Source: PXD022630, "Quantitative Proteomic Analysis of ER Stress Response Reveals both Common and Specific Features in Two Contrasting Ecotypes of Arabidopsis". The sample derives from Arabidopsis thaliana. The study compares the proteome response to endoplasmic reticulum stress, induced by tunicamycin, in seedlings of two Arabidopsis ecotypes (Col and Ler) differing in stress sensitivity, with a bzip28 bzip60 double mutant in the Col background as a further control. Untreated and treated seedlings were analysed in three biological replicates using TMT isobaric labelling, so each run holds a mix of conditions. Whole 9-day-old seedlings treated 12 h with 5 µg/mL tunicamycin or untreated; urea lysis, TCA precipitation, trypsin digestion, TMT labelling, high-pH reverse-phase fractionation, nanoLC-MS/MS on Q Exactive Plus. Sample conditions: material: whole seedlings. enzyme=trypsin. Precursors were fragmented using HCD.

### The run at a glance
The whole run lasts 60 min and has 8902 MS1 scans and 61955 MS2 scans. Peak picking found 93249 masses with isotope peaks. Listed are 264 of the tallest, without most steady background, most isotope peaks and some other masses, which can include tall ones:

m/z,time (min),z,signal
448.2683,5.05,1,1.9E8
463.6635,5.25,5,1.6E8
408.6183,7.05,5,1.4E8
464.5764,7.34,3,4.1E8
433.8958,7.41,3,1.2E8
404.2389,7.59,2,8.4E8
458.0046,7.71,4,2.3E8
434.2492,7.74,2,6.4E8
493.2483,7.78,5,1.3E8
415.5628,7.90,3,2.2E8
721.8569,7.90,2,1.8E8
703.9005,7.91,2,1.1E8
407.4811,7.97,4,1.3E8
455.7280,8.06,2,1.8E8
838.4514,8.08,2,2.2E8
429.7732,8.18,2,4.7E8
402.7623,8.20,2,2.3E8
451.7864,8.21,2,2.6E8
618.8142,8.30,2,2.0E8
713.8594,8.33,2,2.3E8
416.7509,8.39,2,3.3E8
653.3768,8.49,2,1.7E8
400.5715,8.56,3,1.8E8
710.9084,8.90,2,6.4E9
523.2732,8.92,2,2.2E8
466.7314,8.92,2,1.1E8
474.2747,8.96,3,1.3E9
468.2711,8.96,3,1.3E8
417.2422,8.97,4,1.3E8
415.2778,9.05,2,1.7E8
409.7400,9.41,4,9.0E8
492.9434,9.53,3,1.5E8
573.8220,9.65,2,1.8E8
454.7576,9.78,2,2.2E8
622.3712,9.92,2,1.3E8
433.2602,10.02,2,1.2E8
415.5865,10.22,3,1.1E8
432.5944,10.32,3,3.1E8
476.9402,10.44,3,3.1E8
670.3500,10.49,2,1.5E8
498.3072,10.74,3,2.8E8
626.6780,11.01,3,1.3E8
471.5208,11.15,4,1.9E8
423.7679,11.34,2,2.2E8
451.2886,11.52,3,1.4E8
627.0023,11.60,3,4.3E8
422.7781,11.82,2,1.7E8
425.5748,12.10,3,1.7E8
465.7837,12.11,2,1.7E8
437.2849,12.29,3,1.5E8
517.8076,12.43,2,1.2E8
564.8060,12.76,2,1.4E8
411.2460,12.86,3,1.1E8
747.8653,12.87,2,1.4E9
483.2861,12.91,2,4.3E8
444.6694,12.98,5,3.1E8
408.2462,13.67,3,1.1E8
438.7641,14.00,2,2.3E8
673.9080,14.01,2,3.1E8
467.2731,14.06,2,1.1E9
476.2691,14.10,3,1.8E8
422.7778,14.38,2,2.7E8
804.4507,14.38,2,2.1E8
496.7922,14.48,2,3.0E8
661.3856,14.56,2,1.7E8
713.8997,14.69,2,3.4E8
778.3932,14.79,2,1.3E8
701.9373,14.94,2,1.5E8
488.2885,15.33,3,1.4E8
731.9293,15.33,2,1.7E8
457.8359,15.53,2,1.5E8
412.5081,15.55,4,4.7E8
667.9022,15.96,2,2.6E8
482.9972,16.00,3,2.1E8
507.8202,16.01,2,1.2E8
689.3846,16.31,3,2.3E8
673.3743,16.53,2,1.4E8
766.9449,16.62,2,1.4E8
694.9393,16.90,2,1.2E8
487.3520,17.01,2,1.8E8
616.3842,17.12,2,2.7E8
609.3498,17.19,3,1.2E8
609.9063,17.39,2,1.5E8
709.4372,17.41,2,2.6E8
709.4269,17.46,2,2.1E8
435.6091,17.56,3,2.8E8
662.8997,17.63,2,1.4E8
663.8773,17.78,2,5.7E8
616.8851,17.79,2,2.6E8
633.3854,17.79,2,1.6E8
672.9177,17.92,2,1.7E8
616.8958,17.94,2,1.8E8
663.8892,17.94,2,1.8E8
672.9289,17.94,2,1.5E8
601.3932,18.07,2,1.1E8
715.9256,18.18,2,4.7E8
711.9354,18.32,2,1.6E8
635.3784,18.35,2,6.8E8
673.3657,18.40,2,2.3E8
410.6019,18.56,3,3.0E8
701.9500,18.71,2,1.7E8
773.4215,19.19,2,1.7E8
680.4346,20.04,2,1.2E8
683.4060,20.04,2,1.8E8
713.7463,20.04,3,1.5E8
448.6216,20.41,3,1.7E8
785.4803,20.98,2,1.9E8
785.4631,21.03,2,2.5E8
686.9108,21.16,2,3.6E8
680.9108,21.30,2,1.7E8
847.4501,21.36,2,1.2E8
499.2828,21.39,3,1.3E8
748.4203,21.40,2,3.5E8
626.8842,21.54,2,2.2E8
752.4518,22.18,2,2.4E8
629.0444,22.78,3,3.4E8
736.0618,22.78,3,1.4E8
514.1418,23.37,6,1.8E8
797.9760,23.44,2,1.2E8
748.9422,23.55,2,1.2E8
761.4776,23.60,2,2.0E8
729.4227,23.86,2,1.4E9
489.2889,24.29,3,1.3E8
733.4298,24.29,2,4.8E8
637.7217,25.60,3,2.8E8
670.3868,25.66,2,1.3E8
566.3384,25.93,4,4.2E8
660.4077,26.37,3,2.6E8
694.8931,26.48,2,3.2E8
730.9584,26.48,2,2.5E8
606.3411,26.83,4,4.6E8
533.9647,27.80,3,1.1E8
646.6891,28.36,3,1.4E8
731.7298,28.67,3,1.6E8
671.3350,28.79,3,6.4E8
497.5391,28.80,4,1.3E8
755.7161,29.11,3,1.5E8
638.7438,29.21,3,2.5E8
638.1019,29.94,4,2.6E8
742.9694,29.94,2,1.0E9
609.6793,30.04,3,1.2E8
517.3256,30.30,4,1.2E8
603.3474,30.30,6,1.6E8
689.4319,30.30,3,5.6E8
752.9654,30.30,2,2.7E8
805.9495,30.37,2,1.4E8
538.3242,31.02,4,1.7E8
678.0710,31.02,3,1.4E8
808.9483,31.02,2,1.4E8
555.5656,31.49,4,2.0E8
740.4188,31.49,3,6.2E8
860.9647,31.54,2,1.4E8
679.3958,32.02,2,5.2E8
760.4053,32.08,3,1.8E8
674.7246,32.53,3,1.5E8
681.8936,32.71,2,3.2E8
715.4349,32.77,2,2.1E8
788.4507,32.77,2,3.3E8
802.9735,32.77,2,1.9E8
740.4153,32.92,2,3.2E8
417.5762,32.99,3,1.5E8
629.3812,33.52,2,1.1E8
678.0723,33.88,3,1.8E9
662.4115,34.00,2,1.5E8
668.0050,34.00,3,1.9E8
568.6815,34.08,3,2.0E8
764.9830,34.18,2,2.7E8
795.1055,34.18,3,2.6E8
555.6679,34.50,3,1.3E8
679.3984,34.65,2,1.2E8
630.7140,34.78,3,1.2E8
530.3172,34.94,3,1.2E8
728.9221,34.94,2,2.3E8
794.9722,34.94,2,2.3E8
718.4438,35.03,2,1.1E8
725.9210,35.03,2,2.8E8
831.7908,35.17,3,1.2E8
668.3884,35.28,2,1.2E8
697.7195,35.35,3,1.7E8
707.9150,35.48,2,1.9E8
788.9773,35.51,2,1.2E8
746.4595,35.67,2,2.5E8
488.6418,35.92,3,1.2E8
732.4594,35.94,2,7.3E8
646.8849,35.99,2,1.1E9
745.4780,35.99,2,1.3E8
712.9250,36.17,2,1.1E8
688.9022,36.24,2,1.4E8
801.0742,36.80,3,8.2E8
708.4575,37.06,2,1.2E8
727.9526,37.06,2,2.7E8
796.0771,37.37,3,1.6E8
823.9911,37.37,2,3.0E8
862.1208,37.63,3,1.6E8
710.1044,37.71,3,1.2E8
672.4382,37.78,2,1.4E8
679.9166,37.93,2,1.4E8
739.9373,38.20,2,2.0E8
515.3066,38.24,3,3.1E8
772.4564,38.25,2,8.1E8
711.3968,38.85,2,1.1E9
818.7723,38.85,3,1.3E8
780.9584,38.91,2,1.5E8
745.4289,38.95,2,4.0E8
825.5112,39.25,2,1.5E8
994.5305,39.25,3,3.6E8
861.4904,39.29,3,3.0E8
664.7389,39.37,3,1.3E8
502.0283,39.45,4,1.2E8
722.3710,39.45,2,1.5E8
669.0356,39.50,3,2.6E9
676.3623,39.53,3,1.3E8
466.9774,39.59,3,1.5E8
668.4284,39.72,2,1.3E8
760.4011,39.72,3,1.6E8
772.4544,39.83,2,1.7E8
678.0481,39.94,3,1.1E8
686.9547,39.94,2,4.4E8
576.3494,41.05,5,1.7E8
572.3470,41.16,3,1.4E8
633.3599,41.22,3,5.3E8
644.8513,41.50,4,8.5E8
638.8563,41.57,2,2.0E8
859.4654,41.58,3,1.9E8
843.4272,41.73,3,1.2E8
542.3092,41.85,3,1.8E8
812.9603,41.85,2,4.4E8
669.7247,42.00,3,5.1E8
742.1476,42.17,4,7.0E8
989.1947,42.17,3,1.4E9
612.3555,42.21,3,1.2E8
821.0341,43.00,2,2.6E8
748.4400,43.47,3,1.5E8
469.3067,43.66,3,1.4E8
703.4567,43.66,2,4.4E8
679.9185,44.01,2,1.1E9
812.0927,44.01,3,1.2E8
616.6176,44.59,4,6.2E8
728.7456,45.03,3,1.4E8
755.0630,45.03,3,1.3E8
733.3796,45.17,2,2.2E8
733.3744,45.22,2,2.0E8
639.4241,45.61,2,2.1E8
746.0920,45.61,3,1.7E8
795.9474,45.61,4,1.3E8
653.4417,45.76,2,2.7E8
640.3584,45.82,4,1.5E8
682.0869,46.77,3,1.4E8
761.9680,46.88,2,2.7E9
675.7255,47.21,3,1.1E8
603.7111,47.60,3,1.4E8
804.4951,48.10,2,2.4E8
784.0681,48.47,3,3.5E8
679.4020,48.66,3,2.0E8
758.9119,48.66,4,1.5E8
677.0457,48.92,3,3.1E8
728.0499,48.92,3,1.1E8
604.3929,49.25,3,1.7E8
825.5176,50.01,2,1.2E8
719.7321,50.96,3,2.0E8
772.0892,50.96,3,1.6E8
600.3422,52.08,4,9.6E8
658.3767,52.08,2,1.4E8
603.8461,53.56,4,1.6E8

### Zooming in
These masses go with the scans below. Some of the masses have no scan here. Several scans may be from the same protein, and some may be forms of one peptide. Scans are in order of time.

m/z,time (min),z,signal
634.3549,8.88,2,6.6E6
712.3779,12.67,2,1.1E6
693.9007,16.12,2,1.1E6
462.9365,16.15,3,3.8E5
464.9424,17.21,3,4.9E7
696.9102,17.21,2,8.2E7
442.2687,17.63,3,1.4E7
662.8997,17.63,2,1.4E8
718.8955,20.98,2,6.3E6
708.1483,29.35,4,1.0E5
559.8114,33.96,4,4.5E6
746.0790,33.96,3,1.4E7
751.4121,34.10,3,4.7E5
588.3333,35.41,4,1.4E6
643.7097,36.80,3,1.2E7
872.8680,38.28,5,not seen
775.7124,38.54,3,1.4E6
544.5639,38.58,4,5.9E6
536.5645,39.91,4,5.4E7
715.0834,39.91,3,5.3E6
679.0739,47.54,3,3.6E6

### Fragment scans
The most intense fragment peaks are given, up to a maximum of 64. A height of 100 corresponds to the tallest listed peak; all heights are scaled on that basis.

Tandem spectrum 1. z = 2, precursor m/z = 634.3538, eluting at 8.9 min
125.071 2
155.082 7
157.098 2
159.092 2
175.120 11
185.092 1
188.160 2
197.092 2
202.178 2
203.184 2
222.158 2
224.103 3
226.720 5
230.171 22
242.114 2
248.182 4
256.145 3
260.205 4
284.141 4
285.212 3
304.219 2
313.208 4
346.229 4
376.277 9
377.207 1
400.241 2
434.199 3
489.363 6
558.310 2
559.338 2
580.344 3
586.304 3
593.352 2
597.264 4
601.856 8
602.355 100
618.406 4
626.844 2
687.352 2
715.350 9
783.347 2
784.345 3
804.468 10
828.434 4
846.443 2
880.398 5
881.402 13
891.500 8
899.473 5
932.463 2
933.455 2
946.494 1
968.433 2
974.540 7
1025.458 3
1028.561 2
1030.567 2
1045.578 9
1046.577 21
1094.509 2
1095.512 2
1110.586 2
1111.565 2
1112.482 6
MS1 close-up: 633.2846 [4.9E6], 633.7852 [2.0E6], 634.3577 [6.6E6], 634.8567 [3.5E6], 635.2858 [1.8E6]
Interpreted peaks:
602.355  p-CH4SO 2+
230.171  tag ion
804.468  y5
376.277  y1
715.350  b5-CH4SO
891.500  y6
489.363  y2
828.434  b6-CH4SO
618.406  y3
586.304  b4-CH4SO
400.241  b2-CH4SO
377.207  b1
Peptide: (+229.16)-M(+15.99)SGEELK(+229.16)
Confidence: 0.85
Other possibilities: something else (0.15)
From: PsbP domain-containing protein 5, chloroplastic (PPD5, P82715)

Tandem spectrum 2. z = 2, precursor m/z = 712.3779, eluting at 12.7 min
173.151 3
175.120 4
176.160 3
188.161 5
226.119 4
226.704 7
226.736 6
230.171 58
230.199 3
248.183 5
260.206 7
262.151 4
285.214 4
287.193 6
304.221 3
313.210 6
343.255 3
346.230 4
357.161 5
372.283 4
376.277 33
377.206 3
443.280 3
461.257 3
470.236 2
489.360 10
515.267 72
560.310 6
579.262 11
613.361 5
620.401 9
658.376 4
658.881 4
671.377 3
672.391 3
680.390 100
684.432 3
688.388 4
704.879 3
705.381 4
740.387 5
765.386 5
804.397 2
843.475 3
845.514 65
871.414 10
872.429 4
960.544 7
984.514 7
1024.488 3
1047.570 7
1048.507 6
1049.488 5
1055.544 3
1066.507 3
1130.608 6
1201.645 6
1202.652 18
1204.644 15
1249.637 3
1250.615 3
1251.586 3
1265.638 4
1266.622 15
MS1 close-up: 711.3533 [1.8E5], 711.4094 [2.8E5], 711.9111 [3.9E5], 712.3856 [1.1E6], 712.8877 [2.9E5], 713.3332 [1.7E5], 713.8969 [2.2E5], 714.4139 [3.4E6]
Interpreted peaks:
230.171  tag ion
376.277  y1
287.193  b1
560.310  b3
1048.507  b7
765.386  y4
372.283  a2
1024.488  y6
Peptide: (+229.16)-GIC(+57.02)VC(+57.02)NDK(+229.16)
Confidence: 0.75
Other possibilities: something else (0.25)
From: Transducin family protein / WD-40 repeat family protein (AXX17_At3g20060, A0A178VD49), if the peptide is right
Apparently also in the isolation window: (+229.16)-M(+15.99)SDPQMIK(+229.16), 2+, precursor 712.39. Ions: y2 489.360, b3 579.262, y3 620.401, y5 845.514, y6 960.544, y7 1047.570

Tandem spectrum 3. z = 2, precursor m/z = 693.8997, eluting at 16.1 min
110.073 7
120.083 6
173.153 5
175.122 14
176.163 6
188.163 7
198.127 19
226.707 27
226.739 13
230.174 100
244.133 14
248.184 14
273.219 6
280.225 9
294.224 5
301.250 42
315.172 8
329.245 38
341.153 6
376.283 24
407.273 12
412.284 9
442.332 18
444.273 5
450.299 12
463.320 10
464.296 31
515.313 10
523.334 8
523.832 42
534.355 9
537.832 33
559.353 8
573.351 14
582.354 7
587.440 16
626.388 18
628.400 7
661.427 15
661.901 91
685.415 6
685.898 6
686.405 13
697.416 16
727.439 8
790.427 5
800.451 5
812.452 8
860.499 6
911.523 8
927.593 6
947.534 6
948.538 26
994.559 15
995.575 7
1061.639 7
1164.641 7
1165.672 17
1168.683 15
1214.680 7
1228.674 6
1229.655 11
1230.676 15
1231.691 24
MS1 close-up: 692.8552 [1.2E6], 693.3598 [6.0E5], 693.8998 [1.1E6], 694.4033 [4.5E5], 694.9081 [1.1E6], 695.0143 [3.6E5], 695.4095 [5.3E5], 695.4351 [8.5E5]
Interpreted peaks:
230.174  tag ion
661.901  p-CH4SO 2+
301.250  a1
329.245  b1
376.283  y1
626.388  b4-CH4SO
697.416  y4
994.559  y7-CH4SO
463.320  y2
534.355  y3
412.284  b2-CH4SO
911.523  y6
812.452  y5
995.575  y7-CH4SO iso1
860.499  b6-CH4SO
947.534  b7-CH4SO
Peptide: (+229.16)-VM(+15.99)VDYASK(+229.16)
Confidence: 0.99
From: Protein DUF642 L-GALACTONO-1,4-LACTONE-RESPONSIVE GENE 1 (DGR1, Q9SSB7)

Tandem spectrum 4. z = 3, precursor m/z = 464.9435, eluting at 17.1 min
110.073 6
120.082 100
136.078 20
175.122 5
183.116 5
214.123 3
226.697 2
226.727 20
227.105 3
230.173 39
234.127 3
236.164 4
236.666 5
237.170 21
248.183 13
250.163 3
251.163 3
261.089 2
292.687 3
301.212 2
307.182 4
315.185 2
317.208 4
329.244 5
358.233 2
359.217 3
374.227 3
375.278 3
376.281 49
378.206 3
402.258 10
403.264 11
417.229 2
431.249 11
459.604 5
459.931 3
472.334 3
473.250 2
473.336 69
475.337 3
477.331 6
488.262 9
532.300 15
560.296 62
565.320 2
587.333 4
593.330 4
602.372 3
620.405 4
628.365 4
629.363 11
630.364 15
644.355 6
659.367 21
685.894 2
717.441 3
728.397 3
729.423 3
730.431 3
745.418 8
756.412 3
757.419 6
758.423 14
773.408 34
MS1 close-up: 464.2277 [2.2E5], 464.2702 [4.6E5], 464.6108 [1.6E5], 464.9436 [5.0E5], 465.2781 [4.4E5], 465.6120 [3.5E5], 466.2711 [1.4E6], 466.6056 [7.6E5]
Interpreted peaks:
120.082  imm F
473.336  y2
560.296  b4
376.281  y1
230.173  tag ion
773.408  b6
659.367  b5
237.170  y2 2+
532.300  a4
431.249  b3
745.418  a6
620.405  y3
317.208  b1
214.123  internal VN
359.217  y4-NH3 2+
374.227  b2
Peptide: (+229.16)-SGGEVNFPK(+229.16)
Confidence: 0.99
From: At3g63160 (OEP6, Q9M1X3)

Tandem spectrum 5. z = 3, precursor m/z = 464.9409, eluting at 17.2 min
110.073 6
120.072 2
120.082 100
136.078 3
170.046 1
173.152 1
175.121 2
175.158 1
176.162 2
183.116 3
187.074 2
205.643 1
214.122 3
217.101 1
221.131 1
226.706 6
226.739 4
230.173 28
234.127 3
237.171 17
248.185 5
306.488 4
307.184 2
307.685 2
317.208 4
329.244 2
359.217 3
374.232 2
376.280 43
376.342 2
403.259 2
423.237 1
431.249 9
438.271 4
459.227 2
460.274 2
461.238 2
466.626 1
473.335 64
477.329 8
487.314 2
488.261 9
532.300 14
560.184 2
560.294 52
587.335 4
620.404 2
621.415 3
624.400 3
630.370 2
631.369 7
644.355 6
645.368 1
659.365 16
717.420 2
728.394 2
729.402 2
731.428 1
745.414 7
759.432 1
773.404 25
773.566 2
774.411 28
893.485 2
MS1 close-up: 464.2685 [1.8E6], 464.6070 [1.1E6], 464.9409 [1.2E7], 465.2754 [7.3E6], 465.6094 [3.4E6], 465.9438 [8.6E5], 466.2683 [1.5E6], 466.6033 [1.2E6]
Same precursor as scan 4 and at about the same time. Recurring here: that scan's b3, b4, b5, b6, y1, y2, y2 2+ and y3.
Interpreted peaks:
120.082  imm F
473.335  y2
560.294  b4
376.280  y1
230.173  tag ion
773.404  b6
237.171  y2 2+
659.365  b5
532.300  a4
431.249  b3
631.369  a5
745.414  a6
317.208  b1
359.217  y4-NH3 2+
214.122  internal VN
187.074  internal GE
403.259  a3
374.232  b2
620.404  y3
717.420  y4-NH3
Peptide: (+229.16)-SGGEVNFPK(+229.16)
Confidence: 0.99
From: At3g63160 (OEP6, Q9M1X3)

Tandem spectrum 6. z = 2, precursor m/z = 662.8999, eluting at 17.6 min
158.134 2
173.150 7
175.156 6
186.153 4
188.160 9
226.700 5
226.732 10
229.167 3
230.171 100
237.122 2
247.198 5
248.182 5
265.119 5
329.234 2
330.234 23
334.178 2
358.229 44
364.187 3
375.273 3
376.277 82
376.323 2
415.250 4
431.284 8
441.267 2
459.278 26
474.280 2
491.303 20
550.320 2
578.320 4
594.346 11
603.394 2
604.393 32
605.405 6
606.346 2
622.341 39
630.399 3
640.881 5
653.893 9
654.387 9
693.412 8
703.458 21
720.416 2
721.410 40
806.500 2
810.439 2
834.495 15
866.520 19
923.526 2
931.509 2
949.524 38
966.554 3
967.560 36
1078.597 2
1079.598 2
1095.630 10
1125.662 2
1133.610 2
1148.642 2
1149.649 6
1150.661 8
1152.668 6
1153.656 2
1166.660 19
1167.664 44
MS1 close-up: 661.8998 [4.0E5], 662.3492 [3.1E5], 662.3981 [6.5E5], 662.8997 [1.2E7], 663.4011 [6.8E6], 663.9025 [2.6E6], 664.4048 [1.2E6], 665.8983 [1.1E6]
Interpreted peaks:
230.171  tag ion
376.277  y1
358.229  b1
721.410  b4
622.341  b3
949.524  b6
967.560  y6
604.393  y3
459.278  b2
330.234  a1
703.458  y4
491.303  y2
866.520  y5
834.495  b5
594.346  a3
654.387  p-NH3 2+
653.893  p-H2O 2+
431.284  a2
693.412  a4
605.405  y3 iso1
265.119  internal TY
364.187  internal TYV
237.122  internal TY-CO
806.500  a5
931.509  b6-H2O
441.267  b2-H2O
474.280  y2-NH3
Peptide: (+229.16)-QTYVLDK(+229.16)
Confidence: 0.90
From: Peroxiredoxin Q, chloroplastic (PRXQ, Q9LU86)

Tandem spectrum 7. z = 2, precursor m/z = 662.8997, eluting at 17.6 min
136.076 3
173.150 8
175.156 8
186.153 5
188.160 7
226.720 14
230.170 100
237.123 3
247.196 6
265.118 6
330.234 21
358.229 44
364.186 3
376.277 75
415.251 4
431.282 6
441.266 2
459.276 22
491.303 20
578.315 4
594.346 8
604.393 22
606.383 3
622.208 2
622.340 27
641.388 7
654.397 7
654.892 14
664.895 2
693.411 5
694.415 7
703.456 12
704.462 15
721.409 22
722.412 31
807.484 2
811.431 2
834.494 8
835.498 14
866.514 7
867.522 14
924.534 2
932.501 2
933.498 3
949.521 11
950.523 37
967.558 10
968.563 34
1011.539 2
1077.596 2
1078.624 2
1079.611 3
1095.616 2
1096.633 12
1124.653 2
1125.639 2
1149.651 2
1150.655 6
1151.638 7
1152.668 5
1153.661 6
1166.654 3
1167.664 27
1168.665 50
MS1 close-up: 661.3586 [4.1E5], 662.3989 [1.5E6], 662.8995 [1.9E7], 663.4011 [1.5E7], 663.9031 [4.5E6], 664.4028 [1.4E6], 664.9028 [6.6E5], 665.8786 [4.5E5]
Same precursor as scan 6 and at about the same time. The peaks in common include that scan's b5, b6, y1, y2, y3, y4, y5 and y6.
Interpreted peaks:
230.170  tag ion
376.277  y1
358.229  b1
622.340  b3
459.276  b2
721.409  b4
604.393  y3
330.234  a1
491.303  y2
703.456  y4
949.521  b6
967.558  y6
834.494  b5
594.346  a3
866.514  y5
265.118  internal TY
431.282  a2
693.411  a4
237.123  internal TY-CO
364.186  internal TYV
136.076  imm Y
932.501  b6-NH3
441.266  b2-H2O
Peptide: (+229.16)-QTYVLDK(+229.16)
Confidence: 0.90
From: Peroxiredoxin Q, chloroplastic (PRXQ, Q9LU86)

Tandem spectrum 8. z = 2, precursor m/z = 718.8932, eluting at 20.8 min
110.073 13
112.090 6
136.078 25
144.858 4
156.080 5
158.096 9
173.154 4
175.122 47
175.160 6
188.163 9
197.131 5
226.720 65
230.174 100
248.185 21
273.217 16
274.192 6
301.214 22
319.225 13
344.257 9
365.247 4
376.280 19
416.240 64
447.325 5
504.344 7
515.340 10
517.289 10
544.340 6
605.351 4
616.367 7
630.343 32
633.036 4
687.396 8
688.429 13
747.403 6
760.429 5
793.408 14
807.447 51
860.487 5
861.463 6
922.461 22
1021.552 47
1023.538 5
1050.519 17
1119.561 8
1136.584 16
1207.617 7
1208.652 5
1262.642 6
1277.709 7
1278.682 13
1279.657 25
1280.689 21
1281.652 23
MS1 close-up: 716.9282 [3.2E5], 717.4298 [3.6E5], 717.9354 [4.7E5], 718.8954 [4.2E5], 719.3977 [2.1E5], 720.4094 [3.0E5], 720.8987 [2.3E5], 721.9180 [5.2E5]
Interpreted peaks:
230.174  tag ion
416.240  b2
807.447  y6
1021.552  y8
175.122  y1
630.343  b4
136.078  imm Y
301.214  b1
922.461  b6
1050.519  b7
273.217  a1
1136.584  y9
793.408  b5
515.340  y4
158.096  y1-NH3
1119.561  y9-NH3
274.192  y2
112.090  imm R-NH3
Peptide: (+229.16)-AN(+0.98)VDYEQIVR
Confidence: 0.99
From: S-adenosylmethionine synthase 4 (METK4, Q9LUT2)

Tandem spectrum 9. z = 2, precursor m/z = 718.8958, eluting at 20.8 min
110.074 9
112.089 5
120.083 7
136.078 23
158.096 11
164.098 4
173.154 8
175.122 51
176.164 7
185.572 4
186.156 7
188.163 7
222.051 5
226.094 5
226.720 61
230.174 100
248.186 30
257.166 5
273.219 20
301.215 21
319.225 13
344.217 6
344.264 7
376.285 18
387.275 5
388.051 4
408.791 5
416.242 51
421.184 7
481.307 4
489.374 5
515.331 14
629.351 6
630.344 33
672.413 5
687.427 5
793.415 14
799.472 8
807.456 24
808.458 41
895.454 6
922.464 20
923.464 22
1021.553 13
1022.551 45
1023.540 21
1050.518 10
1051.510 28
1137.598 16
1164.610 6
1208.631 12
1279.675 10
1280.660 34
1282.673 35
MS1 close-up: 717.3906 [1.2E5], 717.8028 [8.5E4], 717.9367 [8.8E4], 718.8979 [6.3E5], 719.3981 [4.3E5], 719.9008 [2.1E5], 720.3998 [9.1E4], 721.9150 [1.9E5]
The same precursor as scan 8 and at about the same time. Shared peaks include scan 8's b4, b5, b6, b7, y1, y4, y6 and y8.
Interpreted peaks:
230.174  tag ion
175.122  y1
416.242  b2
630.344  b4
807.456  y6
136.078  imm Y
923.464  b6 iso1
301.215  b1
273.219  a1
922.464  b6
793.415  b5
515.331  y4
1021.553  y8
158.096  y1-NH3
1050.518  b7
421.184  internal YEQ
387.275  y3
112.089  imm R-NH3
257.166  y2-NH3
Peptide: (+229.16)-AN(+0.98)VDYEQIVR
Confidence: 0.99
From: S-adenosylmethionine synthase 4 (METK4, Q9LUT2)

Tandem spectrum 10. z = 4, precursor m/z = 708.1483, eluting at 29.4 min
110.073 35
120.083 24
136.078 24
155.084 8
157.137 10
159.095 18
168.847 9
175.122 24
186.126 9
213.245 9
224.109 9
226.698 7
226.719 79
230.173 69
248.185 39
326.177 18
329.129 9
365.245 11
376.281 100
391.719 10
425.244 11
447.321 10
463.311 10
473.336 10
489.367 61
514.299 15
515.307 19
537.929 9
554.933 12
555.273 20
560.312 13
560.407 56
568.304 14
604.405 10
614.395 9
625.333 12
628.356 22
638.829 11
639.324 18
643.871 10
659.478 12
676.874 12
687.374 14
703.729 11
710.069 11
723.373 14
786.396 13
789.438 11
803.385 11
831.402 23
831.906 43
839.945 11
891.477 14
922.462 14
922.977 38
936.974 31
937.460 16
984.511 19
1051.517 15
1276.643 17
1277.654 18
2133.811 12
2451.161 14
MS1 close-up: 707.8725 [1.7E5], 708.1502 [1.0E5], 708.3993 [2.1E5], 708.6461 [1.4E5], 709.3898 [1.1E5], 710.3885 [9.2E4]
Interpreted peaks:
376.281  y1
230.173  tag ion
489.367  y2
560.407  y3
831.906  b13 2+ iso1
110.073  imm H
120.083  imm F
831.402  b13 2+
628.356  b3
984.511  b16-NH3 2+
1277.654  b9 iso1
1276.643  b9
514.299  b2
659.478  y4
638.829  b9 2+
391.719  b5 2+
329.129  internal PAC(+57.02)
Peptide: (+229.16)-FHNPGVEEHPAC(+57.02)GPLIDAVAIK(+229.16)
Confidence: 0.90
From: Protein DUF642 L-GALACTONO-1,4-LACTONE-RESPONSIVE GENE 1 (DGR1, Q9SSB7)

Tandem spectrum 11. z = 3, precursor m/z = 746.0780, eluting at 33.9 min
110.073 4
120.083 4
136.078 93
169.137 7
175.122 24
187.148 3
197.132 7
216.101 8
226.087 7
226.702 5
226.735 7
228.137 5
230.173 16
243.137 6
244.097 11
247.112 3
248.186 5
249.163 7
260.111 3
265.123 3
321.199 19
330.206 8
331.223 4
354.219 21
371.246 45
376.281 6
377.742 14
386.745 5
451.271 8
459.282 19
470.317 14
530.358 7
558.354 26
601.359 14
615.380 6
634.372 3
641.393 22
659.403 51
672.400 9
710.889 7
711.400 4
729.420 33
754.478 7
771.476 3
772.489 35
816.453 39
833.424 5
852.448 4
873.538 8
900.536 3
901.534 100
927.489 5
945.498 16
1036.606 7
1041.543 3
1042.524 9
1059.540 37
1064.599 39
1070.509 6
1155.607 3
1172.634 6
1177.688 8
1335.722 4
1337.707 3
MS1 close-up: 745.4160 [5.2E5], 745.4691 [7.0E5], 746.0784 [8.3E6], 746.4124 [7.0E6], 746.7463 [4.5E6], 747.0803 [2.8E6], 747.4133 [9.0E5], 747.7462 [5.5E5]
Interpreted peaks:
901.534  b6
136.078  imm Y
659.403  b4
371.246  y3
816.453  y8
1064.599  b7
1059.540  y10
772.489  b5
729.420  y7
558.354  b3
175.122  y1
641.393  b4-H2O
354.219  y3-NH3
459.282  b2
230.173  tag ion
945.498  y9
601.359  y5
470.317  y4
244.097  internal NE
672.400  y6
1042.524  y10-NH3
873.538  a6
1177.688  b8
216.101  internal SGA
754.478  b5-H2O
197.132  internal VP
1036.606  a7
530.358  a3
226.087  internal NE-H2O
169.137  internal VP-CO
1172.634  y11
243.137  internal IE
927.489  y9-H2O
228.137  internal QV
331.223  b1
260.111  internal GAM
1155.607  y11-NH3
Peptide: (+229.16)-TQVTIEYINESGAMVPVR
Confidence: 0.99
From: S-adenosylmethionine synthase 4 (METK4, Q9LUT2)

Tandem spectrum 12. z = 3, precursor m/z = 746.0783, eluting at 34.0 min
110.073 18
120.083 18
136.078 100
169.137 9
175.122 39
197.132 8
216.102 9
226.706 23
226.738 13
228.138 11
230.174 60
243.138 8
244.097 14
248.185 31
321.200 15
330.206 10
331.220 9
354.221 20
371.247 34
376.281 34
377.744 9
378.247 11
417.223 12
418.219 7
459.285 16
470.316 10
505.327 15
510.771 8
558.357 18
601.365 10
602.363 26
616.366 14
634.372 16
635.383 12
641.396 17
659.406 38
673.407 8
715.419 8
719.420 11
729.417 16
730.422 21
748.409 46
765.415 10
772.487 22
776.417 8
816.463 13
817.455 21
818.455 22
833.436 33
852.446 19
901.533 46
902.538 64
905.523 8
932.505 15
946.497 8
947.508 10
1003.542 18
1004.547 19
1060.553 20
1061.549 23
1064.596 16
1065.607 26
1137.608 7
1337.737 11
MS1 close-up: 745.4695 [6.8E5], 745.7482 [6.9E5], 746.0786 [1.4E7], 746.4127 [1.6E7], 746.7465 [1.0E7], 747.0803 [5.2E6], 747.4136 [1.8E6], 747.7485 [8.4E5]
Same precursor as scan 11 and at about the same time. Shared peaks include that scan's b6, b7, y1, y3, y4, y5, y7 and y8.
Interpreted peaks:
136.078  imm Y
230.174  tag ion
901.533  b6
175.122  y1
659.406  b4
371.247  y3
772.487  b5
354.221  y3-NH3
558.357  b3
641.396  b4-H2O
1064.596  b7
459.285  b2
729.417  y7
816.463  y8
470.316  y4
601.365  y5
331.220  b1
216.102  internal SGA
Peptide: (+229.16)-TQVTIEYINESGAMVPVR
Confidence: 0.99
From: S-adenosylmethionine synthase 4 (METK4, Q9LUT2)

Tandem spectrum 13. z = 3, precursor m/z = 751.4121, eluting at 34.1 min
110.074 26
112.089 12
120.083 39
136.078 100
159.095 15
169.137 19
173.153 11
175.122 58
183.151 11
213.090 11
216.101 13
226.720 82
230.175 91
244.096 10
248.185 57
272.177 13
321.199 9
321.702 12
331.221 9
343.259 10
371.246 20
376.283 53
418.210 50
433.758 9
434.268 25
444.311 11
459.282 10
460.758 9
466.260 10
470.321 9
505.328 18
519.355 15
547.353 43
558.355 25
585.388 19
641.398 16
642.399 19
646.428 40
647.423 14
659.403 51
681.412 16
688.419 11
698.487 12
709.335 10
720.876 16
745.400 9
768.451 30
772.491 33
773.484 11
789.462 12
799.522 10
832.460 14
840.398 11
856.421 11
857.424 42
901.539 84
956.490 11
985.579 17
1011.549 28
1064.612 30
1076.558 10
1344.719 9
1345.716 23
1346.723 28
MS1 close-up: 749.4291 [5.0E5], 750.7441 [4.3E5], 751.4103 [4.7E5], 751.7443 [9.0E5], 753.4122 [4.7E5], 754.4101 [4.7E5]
Compared with scan 12, the neutral mass is about 16.00 Da heavier. The peaks in common include scan 12's b3, b4, b5, b6, b7, y1, y3 and y4. Shifted by that mass: that scan's y8 to 832.460.
Interpreted peaks:
136.078  imm Y
230.175  tag ion
901.539  b6
175.122  y1
659.403  b4
772.491  b5
1064.612  b7
768.451  y8-CH4SO
1011.549  y10-CH4SO
558.355  b3
371.246  y3
681.412  y7-CH4SO
641.398  b4-H2O
832.460  y8
216.101  internal SGA
112.089  imm R-NH3
773.484  b5 iso1
459.282  b2
470.321  y4
331.221  b1
745.400  y7
Peptide: (+229.16)-TQVTIEYINESGAM(+15.99)VPVR
Confidence: 0.99
From: S-adenosylmethionine synthase 4 (METK4, Q9LUT2)

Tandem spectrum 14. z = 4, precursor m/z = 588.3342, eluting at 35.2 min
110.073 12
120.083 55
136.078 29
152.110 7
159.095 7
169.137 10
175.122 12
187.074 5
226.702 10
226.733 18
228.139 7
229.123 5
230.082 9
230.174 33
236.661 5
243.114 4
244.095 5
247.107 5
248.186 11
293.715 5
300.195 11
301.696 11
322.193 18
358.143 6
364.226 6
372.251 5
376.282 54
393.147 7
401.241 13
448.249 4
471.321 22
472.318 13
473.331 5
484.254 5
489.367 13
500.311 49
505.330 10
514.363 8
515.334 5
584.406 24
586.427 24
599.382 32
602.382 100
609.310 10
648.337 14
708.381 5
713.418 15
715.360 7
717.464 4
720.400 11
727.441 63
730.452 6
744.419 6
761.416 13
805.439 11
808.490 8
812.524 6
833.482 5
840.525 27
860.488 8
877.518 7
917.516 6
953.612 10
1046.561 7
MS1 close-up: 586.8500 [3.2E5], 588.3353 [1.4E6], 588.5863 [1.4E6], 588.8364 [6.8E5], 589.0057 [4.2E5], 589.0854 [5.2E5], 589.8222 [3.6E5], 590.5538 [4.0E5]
Interpreted peaks:
602.382  y3
727.441  b5
120.083  imm F
376.282  y1
500.311  b3
230.174  tag ion
599.382  b4
136.078  imm Y
840.525  b6
713.418  y4-NH3
472.318  a3
401.241  b2
301.696  y3 2+
505.330  y2
953.612  b7
609.310  y8-NH3 2+
230.082  internal N(+0.98)N
860.488  y5-NH3
228.139  internal VQ
393.147  internal YN(+0.98)N
877.518  y5
358.143  internal N(+0.98)NQ
812.524  a6
730.452  y4
243.114  internal NQ
Peptide: (+229.16)-NGVVQLIYN(+0.98)NQFQPEK(+229.16)
Confidence: 0.40
Other possibilities: (+229.16)-NGVVQLIYNN(+0.98)QFQPEK(+229.16) (0.35); (+229.16)-NGVVQLIYNNQ(+0.98)FQPEK(+229.16) (0.10); (+229.16)-NGVVQLIYNNQFQPEK(+229.16) via the M+1 peak (0.05)
From: Peroxiredoxin Q, chloroplastic (PRXQ, Q9LU86)

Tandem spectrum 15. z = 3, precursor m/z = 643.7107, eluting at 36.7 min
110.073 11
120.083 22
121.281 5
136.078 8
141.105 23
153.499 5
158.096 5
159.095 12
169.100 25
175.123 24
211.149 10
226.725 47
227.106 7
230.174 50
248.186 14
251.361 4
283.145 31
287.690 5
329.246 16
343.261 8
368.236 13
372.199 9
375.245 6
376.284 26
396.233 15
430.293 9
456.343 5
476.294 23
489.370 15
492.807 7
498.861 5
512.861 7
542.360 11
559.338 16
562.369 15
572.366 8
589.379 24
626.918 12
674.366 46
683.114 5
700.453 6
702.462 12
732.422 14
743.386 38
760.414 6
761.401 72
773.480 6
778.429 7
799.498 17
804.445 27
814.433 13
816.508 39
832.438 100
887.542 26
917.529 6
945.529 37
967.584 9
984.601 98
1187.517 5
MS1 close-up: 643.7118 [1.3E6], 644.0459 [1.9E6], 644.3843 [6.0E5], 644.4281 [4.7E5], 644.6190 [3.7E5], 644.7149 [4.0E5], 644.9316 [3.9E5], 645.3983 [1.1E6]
Interpreted peaks:
832.438  b6
984.601  y9
761.401  b5
230.174  tag ion
674.366  b4
816.508  y7
743.386  b5-H2O
945.529  b7
283.145  internal PAN
804.445  a6
887.542  y8
169.100  internal PA
589.379  y5
175.123  y1
141.105  internal PA-CO
476.294  y4
559.338  b3
329.246  b1
396.233  internal LPAN
814.433  b6-H2O
702.462  y6
211.149  internal LP
967.584  y9-NH3
430.293  b2
492.807  y9 2+
375.245  y3
917.529  a7
158.096  y1-NH3
Peptide: (+229.16)-VTEDSALPANLLTTVR
Confidence: 0.99
From: Transducin family protein / WD-40 repeat family protein (AXX17_At3g20060, A0A178VD49)

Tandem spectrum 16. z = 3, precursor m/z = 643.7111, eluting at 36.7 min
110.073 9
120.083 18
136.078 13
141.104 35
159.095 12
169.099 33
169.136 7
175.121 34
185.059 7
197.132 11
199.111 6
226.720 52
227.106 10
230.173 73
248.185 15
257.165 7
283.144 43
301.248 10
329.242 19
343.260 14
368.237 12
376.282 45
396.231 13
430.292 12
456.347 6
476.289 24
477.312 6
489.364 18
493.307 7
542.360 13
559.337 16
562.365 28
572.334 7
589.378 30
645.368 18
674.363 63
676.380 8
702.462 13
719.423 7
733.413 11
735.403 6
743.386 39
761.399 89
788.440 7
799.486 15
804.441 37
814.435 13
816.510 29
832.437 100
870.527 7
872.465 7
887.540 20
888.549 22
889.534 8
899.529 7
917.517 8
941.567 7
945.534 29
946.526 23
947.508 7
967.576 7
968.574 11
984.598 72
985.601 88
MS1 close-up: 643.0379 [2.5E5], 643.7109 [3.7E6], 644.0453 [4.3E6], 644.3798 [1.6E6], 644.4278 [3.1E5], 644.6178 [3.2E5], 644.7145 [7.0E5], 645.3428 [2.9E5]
The same precursor as scan 15 and at about the same time. Shared peaks include scan 15's b6, y1, y4, y5, y6, y7, y8 and y9.
Interpreted peaks:
832.437  b6
761.399  b5
985.601  y9 iso1
230.173  tag ion
984.598  y9
674.363  b4
283.144  internal PAN
743.386  b5-H2O
804.441  a6
141.104  internal PA-CO
175.121  y1
169.099  internal PA
589.378  y5
816.510  y7
476.289  y4
888.549  y8 iso1
887.540  y8
329.242  b1
559.337  b3
799.486  y7-NH3
702.462  y6
396.231  internal LPAN
430.292  b2
733.413  a5
301.248  a1
967.576  y9-NH3
257.165  y2-NH3
Peptide: (+229.16)-VTEDSALPANLLTTVR
Confidence: 0.99
From: Transducin family protein / WD-40 repeat family protein (AXX17_At3g20060, A0A178VD49)

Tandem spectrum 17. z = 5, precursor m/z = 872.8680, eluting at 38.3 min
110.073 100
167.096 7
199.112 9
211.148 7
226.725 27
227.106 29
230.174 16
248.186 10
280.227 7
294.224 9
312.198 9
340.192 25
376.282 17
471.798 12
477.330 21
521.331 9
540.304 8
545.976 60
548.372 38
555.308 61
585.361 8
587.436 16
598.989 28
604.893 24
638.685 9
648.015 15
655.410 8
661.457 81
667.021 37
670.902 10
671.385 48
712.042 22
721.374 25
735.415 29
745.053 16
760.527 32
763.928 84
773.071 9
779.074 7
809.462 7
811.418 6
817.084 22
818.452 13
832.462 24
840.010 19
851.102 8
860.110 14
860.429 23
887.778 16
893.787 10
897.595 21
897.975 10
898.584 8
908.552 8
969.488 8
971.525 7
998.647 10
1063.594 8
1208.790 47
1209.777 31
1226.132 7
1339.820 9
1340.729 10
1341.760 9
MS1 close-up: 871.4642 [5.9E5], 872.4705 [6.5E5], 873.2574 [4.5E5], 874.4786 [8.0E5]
Interpreted peaks:
110.073  imm H
763.928  b11 2+
661.457  y4
555.308  b12 3+
671.385  b9 2+
1208.790  y9
548.372  y3
667.021  b15 3+
760.527  y5
1209.777  y9 iso1
735.415  b10 2+
227.106  internal PE
598.989  b13 3+
721.374  b16 3+
340.192  internal PEL
604.893  y9 2+
832.462  b12 2+
817.084  b19 3+
897.595  y6
477.330  y2
840.010  y13 2+
376.282  y1
587.436  b1
745.053  b17 3+
230.174  tag ion
648.015  b14 3+
860.110  b20 3+
471.798  b4 2+
893.787  b21 3+
998.647  y7
897.975  b13 2+
294.224  b1 2+
1341.760  b9
521.331  b5 2+
312.198  internal PLT
199.112  internal TP
1339.820  y10
585.361  b7 2+
898.584  y6 iso1
211.148  internal PL
971.525  b14 2+
Peptide: (+229.16)-K(+229.16)PEEVGAGDQGHMFGYATDETPELMPLTHVLATK(+229.16) via the M+3 peak
Confidence: 0.85
Other possibilities: (+229.16)-K(+229.16)PEDIGAGDQGHMFGYATDETPELMPLTHVLATK(+229.16) via the M+3 peak (0.10)
From: S-adenosylmethionine synthase 4 (METK4, Q9LUT2)

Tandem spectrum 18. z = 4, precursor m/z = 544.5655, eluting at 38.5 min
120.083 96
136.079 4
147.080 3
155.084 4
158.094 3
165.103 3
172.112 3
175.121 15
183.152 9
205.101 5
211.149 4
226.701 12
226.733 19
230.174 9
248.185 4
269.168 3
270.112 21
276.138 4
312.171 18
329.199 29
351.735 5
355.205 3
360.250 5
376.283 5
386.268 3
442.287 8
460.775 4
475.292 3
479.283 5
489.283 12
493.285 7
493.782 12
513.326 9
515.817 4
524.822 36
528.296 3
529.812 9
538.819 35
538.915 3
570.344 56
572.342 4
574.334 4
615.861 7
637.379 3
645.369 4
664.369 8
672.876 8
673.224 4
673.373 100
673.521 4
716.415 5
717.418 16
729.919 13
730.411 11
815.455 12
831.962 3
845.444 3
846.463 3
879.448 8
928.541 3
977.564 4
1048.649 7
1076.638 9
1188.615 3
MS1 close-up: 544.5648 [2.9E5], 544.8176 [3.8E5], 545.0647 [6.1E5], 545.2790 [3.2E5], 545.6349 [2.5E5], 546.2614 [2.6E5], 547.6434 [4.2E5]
Interpreted peaks:
673.373  b8 2+
120.083  imm F
570.344  y6
538.819  b5 2+
329.199  y3
270.112  internal PGD
312.171  y3-NH3
717.418  y7
175.121  y1
729.919  b9 2+
489.283  b4 2+
730.411  b9 2+ iso1
183.152  internal LP-CO
529.812  b5-H2O 2+
513.326  y5
230.174  tag ion
1076.638  b5
442.287  y4
664.369  b8-H2O 2+
1048.649  a5
615.861  b7 2+
205.101  internal FG
351.735  b2 2+
155.084  internal PG
211.149  internal LP
276.138  internal FGA
460.775  b3 2+
977.564  b4
831.962  b11 2+
165.103  y3 2+
158.094  y1-NH3
Peptide: (+229.16)-K(+229.16)DW(+31.99)GVPGDLFGALPGR
Confidence: 0.90
From: Peroxiredoxin Q, chloroplastic (PRXQ, Q9LU86)

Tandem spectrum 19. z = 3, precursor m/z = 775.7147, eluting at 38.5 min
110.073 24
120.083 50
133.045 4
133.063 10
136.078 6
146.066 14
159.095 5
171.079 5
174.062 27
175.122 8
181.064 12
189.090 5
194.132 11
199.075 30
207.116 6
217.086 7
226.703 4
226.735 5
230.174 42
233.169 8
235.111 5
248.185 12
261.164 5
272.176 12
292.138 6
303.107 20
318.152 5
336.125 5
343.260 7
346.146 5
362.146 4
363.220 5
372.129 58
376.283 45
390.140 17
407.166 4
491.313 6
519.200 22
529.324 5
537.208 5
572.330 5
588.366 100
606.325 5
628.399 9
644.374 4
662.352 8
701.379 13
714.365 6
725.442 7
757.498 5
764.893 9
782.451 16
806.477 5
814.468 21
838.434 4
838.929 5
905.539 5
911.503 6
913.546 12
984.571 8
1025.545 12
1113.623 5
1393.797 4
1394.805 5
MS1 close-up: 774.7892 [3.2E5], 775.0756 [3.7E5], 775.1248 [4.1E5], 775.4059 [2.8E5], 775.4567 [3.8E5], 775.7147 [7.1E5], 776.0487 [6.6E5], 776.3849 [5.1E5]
Interpreted peaks:
588.366  y3
372.129  b3-H2O
120.083  imm F
376.283  y1
230.174  tag ion
199.075  internal ES-H2O
174.062  b1
110.073  imm H
519.200  b4-H2O
303.107  b2
390.140  b3
782.451  y5
146.066  a1
1025.545  y7
764.893  y12 2+
233.169  internal FL-CO
217.086  internal ES
491.313  y2
714.365  y11 2+
207.116  internal SF-CO
911.503  y6
363.220  y4 2+
537.208  b4
171.079  internal TS-H2O
261.164  internal FL
606.325  y9 2+
235.111  internal SF
838.929  y13 2+ iso1
189.090  internal TS
838.434  y13 2+
362.146  a3
Peptide: (+42.01)-MESFLFTSESVNEGHPDK(+229.16)
Confidence: 0.99
From: S-adenosylmethionine synthase 4 (METK4, Q9LUT2)

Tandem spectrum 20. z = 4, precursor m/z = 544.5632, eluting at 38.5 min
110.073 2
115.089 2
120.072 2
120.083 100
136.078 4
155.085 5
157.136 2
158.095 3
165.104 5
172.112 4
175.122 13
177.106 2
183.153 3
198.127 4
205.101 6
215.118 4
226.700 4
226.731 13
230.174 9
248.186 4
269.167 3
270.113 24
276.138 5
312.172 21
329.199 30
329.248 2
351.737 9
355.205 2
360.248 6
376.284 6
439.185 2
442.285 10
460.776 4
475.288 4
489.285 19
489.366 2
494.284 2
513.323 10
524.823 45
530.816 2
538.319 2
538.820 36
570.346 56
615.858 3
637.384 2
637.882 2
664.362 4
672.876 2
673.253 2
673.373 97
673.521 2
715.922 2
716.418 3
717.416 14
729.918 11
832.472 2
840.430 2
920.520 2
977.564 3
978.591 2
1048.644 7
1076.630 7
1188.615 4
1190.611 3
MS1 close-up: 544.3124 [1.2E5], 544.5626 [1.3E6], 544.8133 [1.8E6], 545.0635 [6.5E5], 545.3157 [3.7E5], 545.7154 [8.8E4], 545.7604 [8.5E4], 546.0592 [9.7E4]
The same precursor as scan 18 and at about the same time. The peaks in common include that scan's b9 2+, y1, y3, y3 2+, y4, y5, y6 and y7.
Interpreted peaks:
120.083  imm F
673.373  b8 2+
570.346  y6
538.820  b5 2+
329.199  y3
270.113  internal PGD
312.172  y3-NH3
489.285  b4 2+
717.416  y7
175.122  y1
729.918  b9 2+
513.323  y5
442.285  y4
351.737  b2 2+
230.174  tag ion
1076.630  b5
1048.644  a5
205.101  internal FG
276.138  internal FGA
155.085  internal PG
165.104  y3 2+
460.776  b3 2+
215.118  y2-NH3
664.362  b8-H2O 2+
615.858  b7 2+
977.564  b4
158.095  y1-NH3
177.106  internal FG-CO
Peptide: (+229.16)-K(+229.16)DW(+31.99)GVPGDLFGALPGR
Confidence: 0.90
From: Peroxiredoxin Q, chloroplastic (PRXQ, Q9LU86)

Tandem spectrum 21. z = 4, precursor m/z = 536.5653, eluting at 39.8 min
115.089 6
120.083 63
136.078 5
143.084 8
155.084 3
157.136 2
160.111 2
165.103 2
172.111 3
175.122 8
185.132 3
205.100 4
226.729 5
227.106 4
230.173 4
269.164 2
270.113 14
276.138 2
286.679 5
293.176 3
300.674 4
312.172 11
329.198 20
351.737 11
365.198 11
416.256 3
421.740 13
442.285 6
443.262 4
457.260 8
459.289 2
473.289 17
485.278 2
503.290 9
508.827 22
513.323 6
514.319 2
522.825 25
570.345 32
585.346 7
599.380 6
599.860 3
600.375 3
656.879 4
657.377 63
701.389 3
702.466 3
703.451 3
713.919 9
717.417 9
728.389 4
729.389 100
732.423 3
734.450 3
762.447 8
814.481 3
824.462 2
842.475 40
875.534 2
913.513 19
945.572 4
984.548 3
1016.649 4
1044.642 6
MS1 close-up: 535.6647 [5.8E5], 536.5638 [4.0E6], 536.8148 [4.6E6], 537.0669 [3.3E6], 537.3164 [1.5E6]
Relative to scan 20, this peptide measures about 31.99 Da lighter. Recurring here: that scan's b2 2+, y1, y3, y3 2+, y4, y5, y6 and y7. Shifted by that mass, divided by the ion's charge: scan 20's b4 to 945.572, b4 2+ to 473.289, b5 to 1044.642, b5 2+ to 522.825, b7 2+ to 599.860.
Interpreted peaks:
657.377  b8 2+
120.083  imm F
842.475  b12-H2O 2+
570.345  y6
522.825  b5 2+
329.198  y3
473.289  b4 2+
270.113  internal PGD
312.172  y3-NH3
351.737  b2 2+
713.919  b9 2+
717.417  y7
175.122  y1
513.323  y5
1044.642  b5
442.285  y4
945.572  b4
205.100  internal FG
1016.649  a5
230.173  tag ion
984.548  y10-H2O
599.860  b7 2+
702.466  b2
155.084  internal PG
185.132  internal AL
276.138  internal FGA
157.136  internal AL-CO
514.319  y5 iso1
165.103  y3 2+
Peptide: (+229.16)-K(+229.16)DWGVPGDLFGALPGR
Confidence: 0.99
From: Peroxiredoxin Q, chloroplastic (PRXQ, Q9LU86)
Apparently also in the isolation window: (+229.16)-LQAGYLFPEIAR, 3+, precursor 536.32. Ions: y5 585.346, b4 599.380, y6 732.423, b5 762.447, b6 875.534

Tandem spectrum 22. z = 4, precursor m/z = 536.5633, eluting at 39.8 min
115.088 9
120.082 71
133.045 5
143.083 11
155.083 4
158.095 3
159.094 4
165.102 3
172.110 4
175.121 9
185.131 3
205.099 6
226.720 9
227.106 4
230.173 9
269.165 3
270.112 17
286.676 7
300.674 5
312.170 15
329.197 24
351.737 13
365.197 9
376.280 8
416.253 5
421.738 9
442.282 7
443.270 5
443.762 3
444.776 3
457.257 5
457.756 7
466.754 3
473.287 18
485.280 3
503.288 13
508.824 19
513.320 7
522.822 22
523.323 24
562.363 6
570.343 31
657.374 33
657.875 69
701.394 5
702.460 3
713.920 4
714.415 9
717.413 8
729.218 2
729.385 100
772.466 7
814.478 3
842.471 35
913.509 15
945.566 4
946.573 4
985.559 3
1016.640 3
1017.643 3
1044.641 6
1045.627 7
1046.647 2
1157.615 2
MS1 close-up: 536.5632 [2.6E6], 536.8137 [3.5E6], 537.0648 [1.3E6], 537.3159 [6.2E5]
The same precursor as scan 21 and at about the same time. The peaks in common include scan 21's b9 2+, y1, y3, y3 2+, y4, y5, y6 and y7.
Interpreted peaks:
120.082  imm F
842.471  b12-H2O 2+
657.374  b8 2+
570.343  y6
523.323  b5 2+ iso1
329.197  y3
522.822  b5 2+
473.287  b4 2+
270.112  internal PGD
312.170  y3-NH3
351.737  b2 2+
175.121  y1
230.173  tag ion
717.413  y7
513.320  y5
442.282  y4
1045.627  b5 iso1
1044.641  b5
205.099  internal FG
155.083  internal PG
946.573  b4 iso1
713.920  b9 2+
159.094  imm W
945.566  b4
1017.643  a5 iso1
185.131  internal AL
702.460  b2
1016.640  a5
444.776  b3 2+
165.102  y3 2+
158.095  y1-NH3
1046.647  b5 iso2
Peptide: (+229.16)-K(+229.16)DWGVPGDLFGALPGR
Confidence: 0.98
From: Peroxiredoxin Q, chloroplastic (PRXQ, Q9LU86)

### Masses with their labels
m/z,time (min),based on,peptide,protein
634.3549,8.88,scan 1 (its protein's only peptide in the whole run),(+229.16)-M(+15.99)SGEELK(+229.16),PPD5 (rests on one peptide)
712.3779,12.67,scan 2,(+229.16)-GIC(+57.02)VC(+57.02)NDK(+229.16) (uncertain),"Transducin family protein / WD-40 repeat family protein (A0A178VD49), if the peptide is right"
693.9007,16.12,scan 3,(+229.16)-VM(+15.99)VDYASK(+229.16),DGR1
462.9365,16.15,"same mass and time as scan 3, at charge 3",(+229.16)-VM(+15.99)VDYASK(+229.16),DGR1
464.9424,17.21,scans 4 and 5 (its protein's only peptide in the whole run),(+229.16)-SGGEVNFPK(+229.16),OEP6 (rests on one peptide)
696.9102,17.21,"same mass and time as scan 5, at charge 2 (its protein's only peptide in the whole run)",(+229.16)-SGGEVNFPK(+229.16),OEP6 (rests on one peptide)
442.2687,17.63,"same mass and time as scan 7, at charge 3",(+229.16)-QTYVLDK(+229.16),PRXQ
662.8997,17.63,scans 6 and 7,(+229.16)-QTYVLDK(+229.16),PRXQ
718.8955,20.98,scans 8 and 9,(+229.16)-AN(+0.98)VDYEQIVR,METK4
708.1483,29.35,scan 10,(+229.16)-FHNPGVEEHPAC(+57.02)GPLIDAVAIK(+229.16),DGR1
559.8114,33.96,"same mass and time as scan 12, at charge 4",(+229.16)-TQVTIEYINESGAMVPVR,METK4
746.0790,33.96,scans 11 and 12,(+229.16)-TQVTIEYINESGAMVPVR,METK4
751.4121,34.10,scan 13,(+229.16)-TQVTIEYINESGAM(+15.99)VPVR,METK4
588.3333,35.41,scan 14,(+229.16)-NGVVQLIYN(+0.98)NQFQPEK(+229.16) (uncertain),PRXQ
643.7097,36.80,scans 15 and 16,(+229.16)-VTEDSALPANLLTTVR,Transducin family protein / WD-40 repeat family protein (A0A178VD49)
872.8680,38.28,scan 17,(+229.16)-K(+229.16)PEEVGAGDQGHMFGYATDETPELMPLTHVLATK(+229.16) via the M+3 peak,METK4
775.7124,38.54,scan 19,(+42.01)-MESFLFTSESVNEGHPDK(+229.16),METK4
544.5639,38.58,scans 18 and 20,(+229.16)-K(+229.16)DW(+31.99)GVPGDLFGALPGR,PRXQ
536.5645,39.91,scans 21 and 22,(+229.16)-K(+229.16)DWGVPGDLFGALPGR,PRXQ
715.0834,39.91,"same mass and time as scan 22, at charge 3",(+229.16)-K(+229.16)DWGVPGDLFGALPGR,PRXQ
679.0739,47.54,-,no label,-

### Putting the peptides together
- Scans 3 and 10: 2 peptides of Protein DUF642 L-GALACTONO-1,4-LACTONE-RESPONSIVE GENE 1 (DGR1, Q9SSB7). These scans cover residues 163-184 and 307-314 of its 370 residues.
- Scans 6, 7, 14, 18, 20, 21 and 22: 3 peptides of Peroxiredoxin Q, chloroplastic (PRXQ, Q9LU86). These scans cover residues 166-204 of its 216 residues.
- Scans 8, 9, 11, 12, 13, 17 and 19: 4 peptides of S-adenosylmethionine synthase 4 (METK4, Q9LUT2). These scans cover residues 1-18, 61-70, 114-147 and 170-187 of its 393 residues.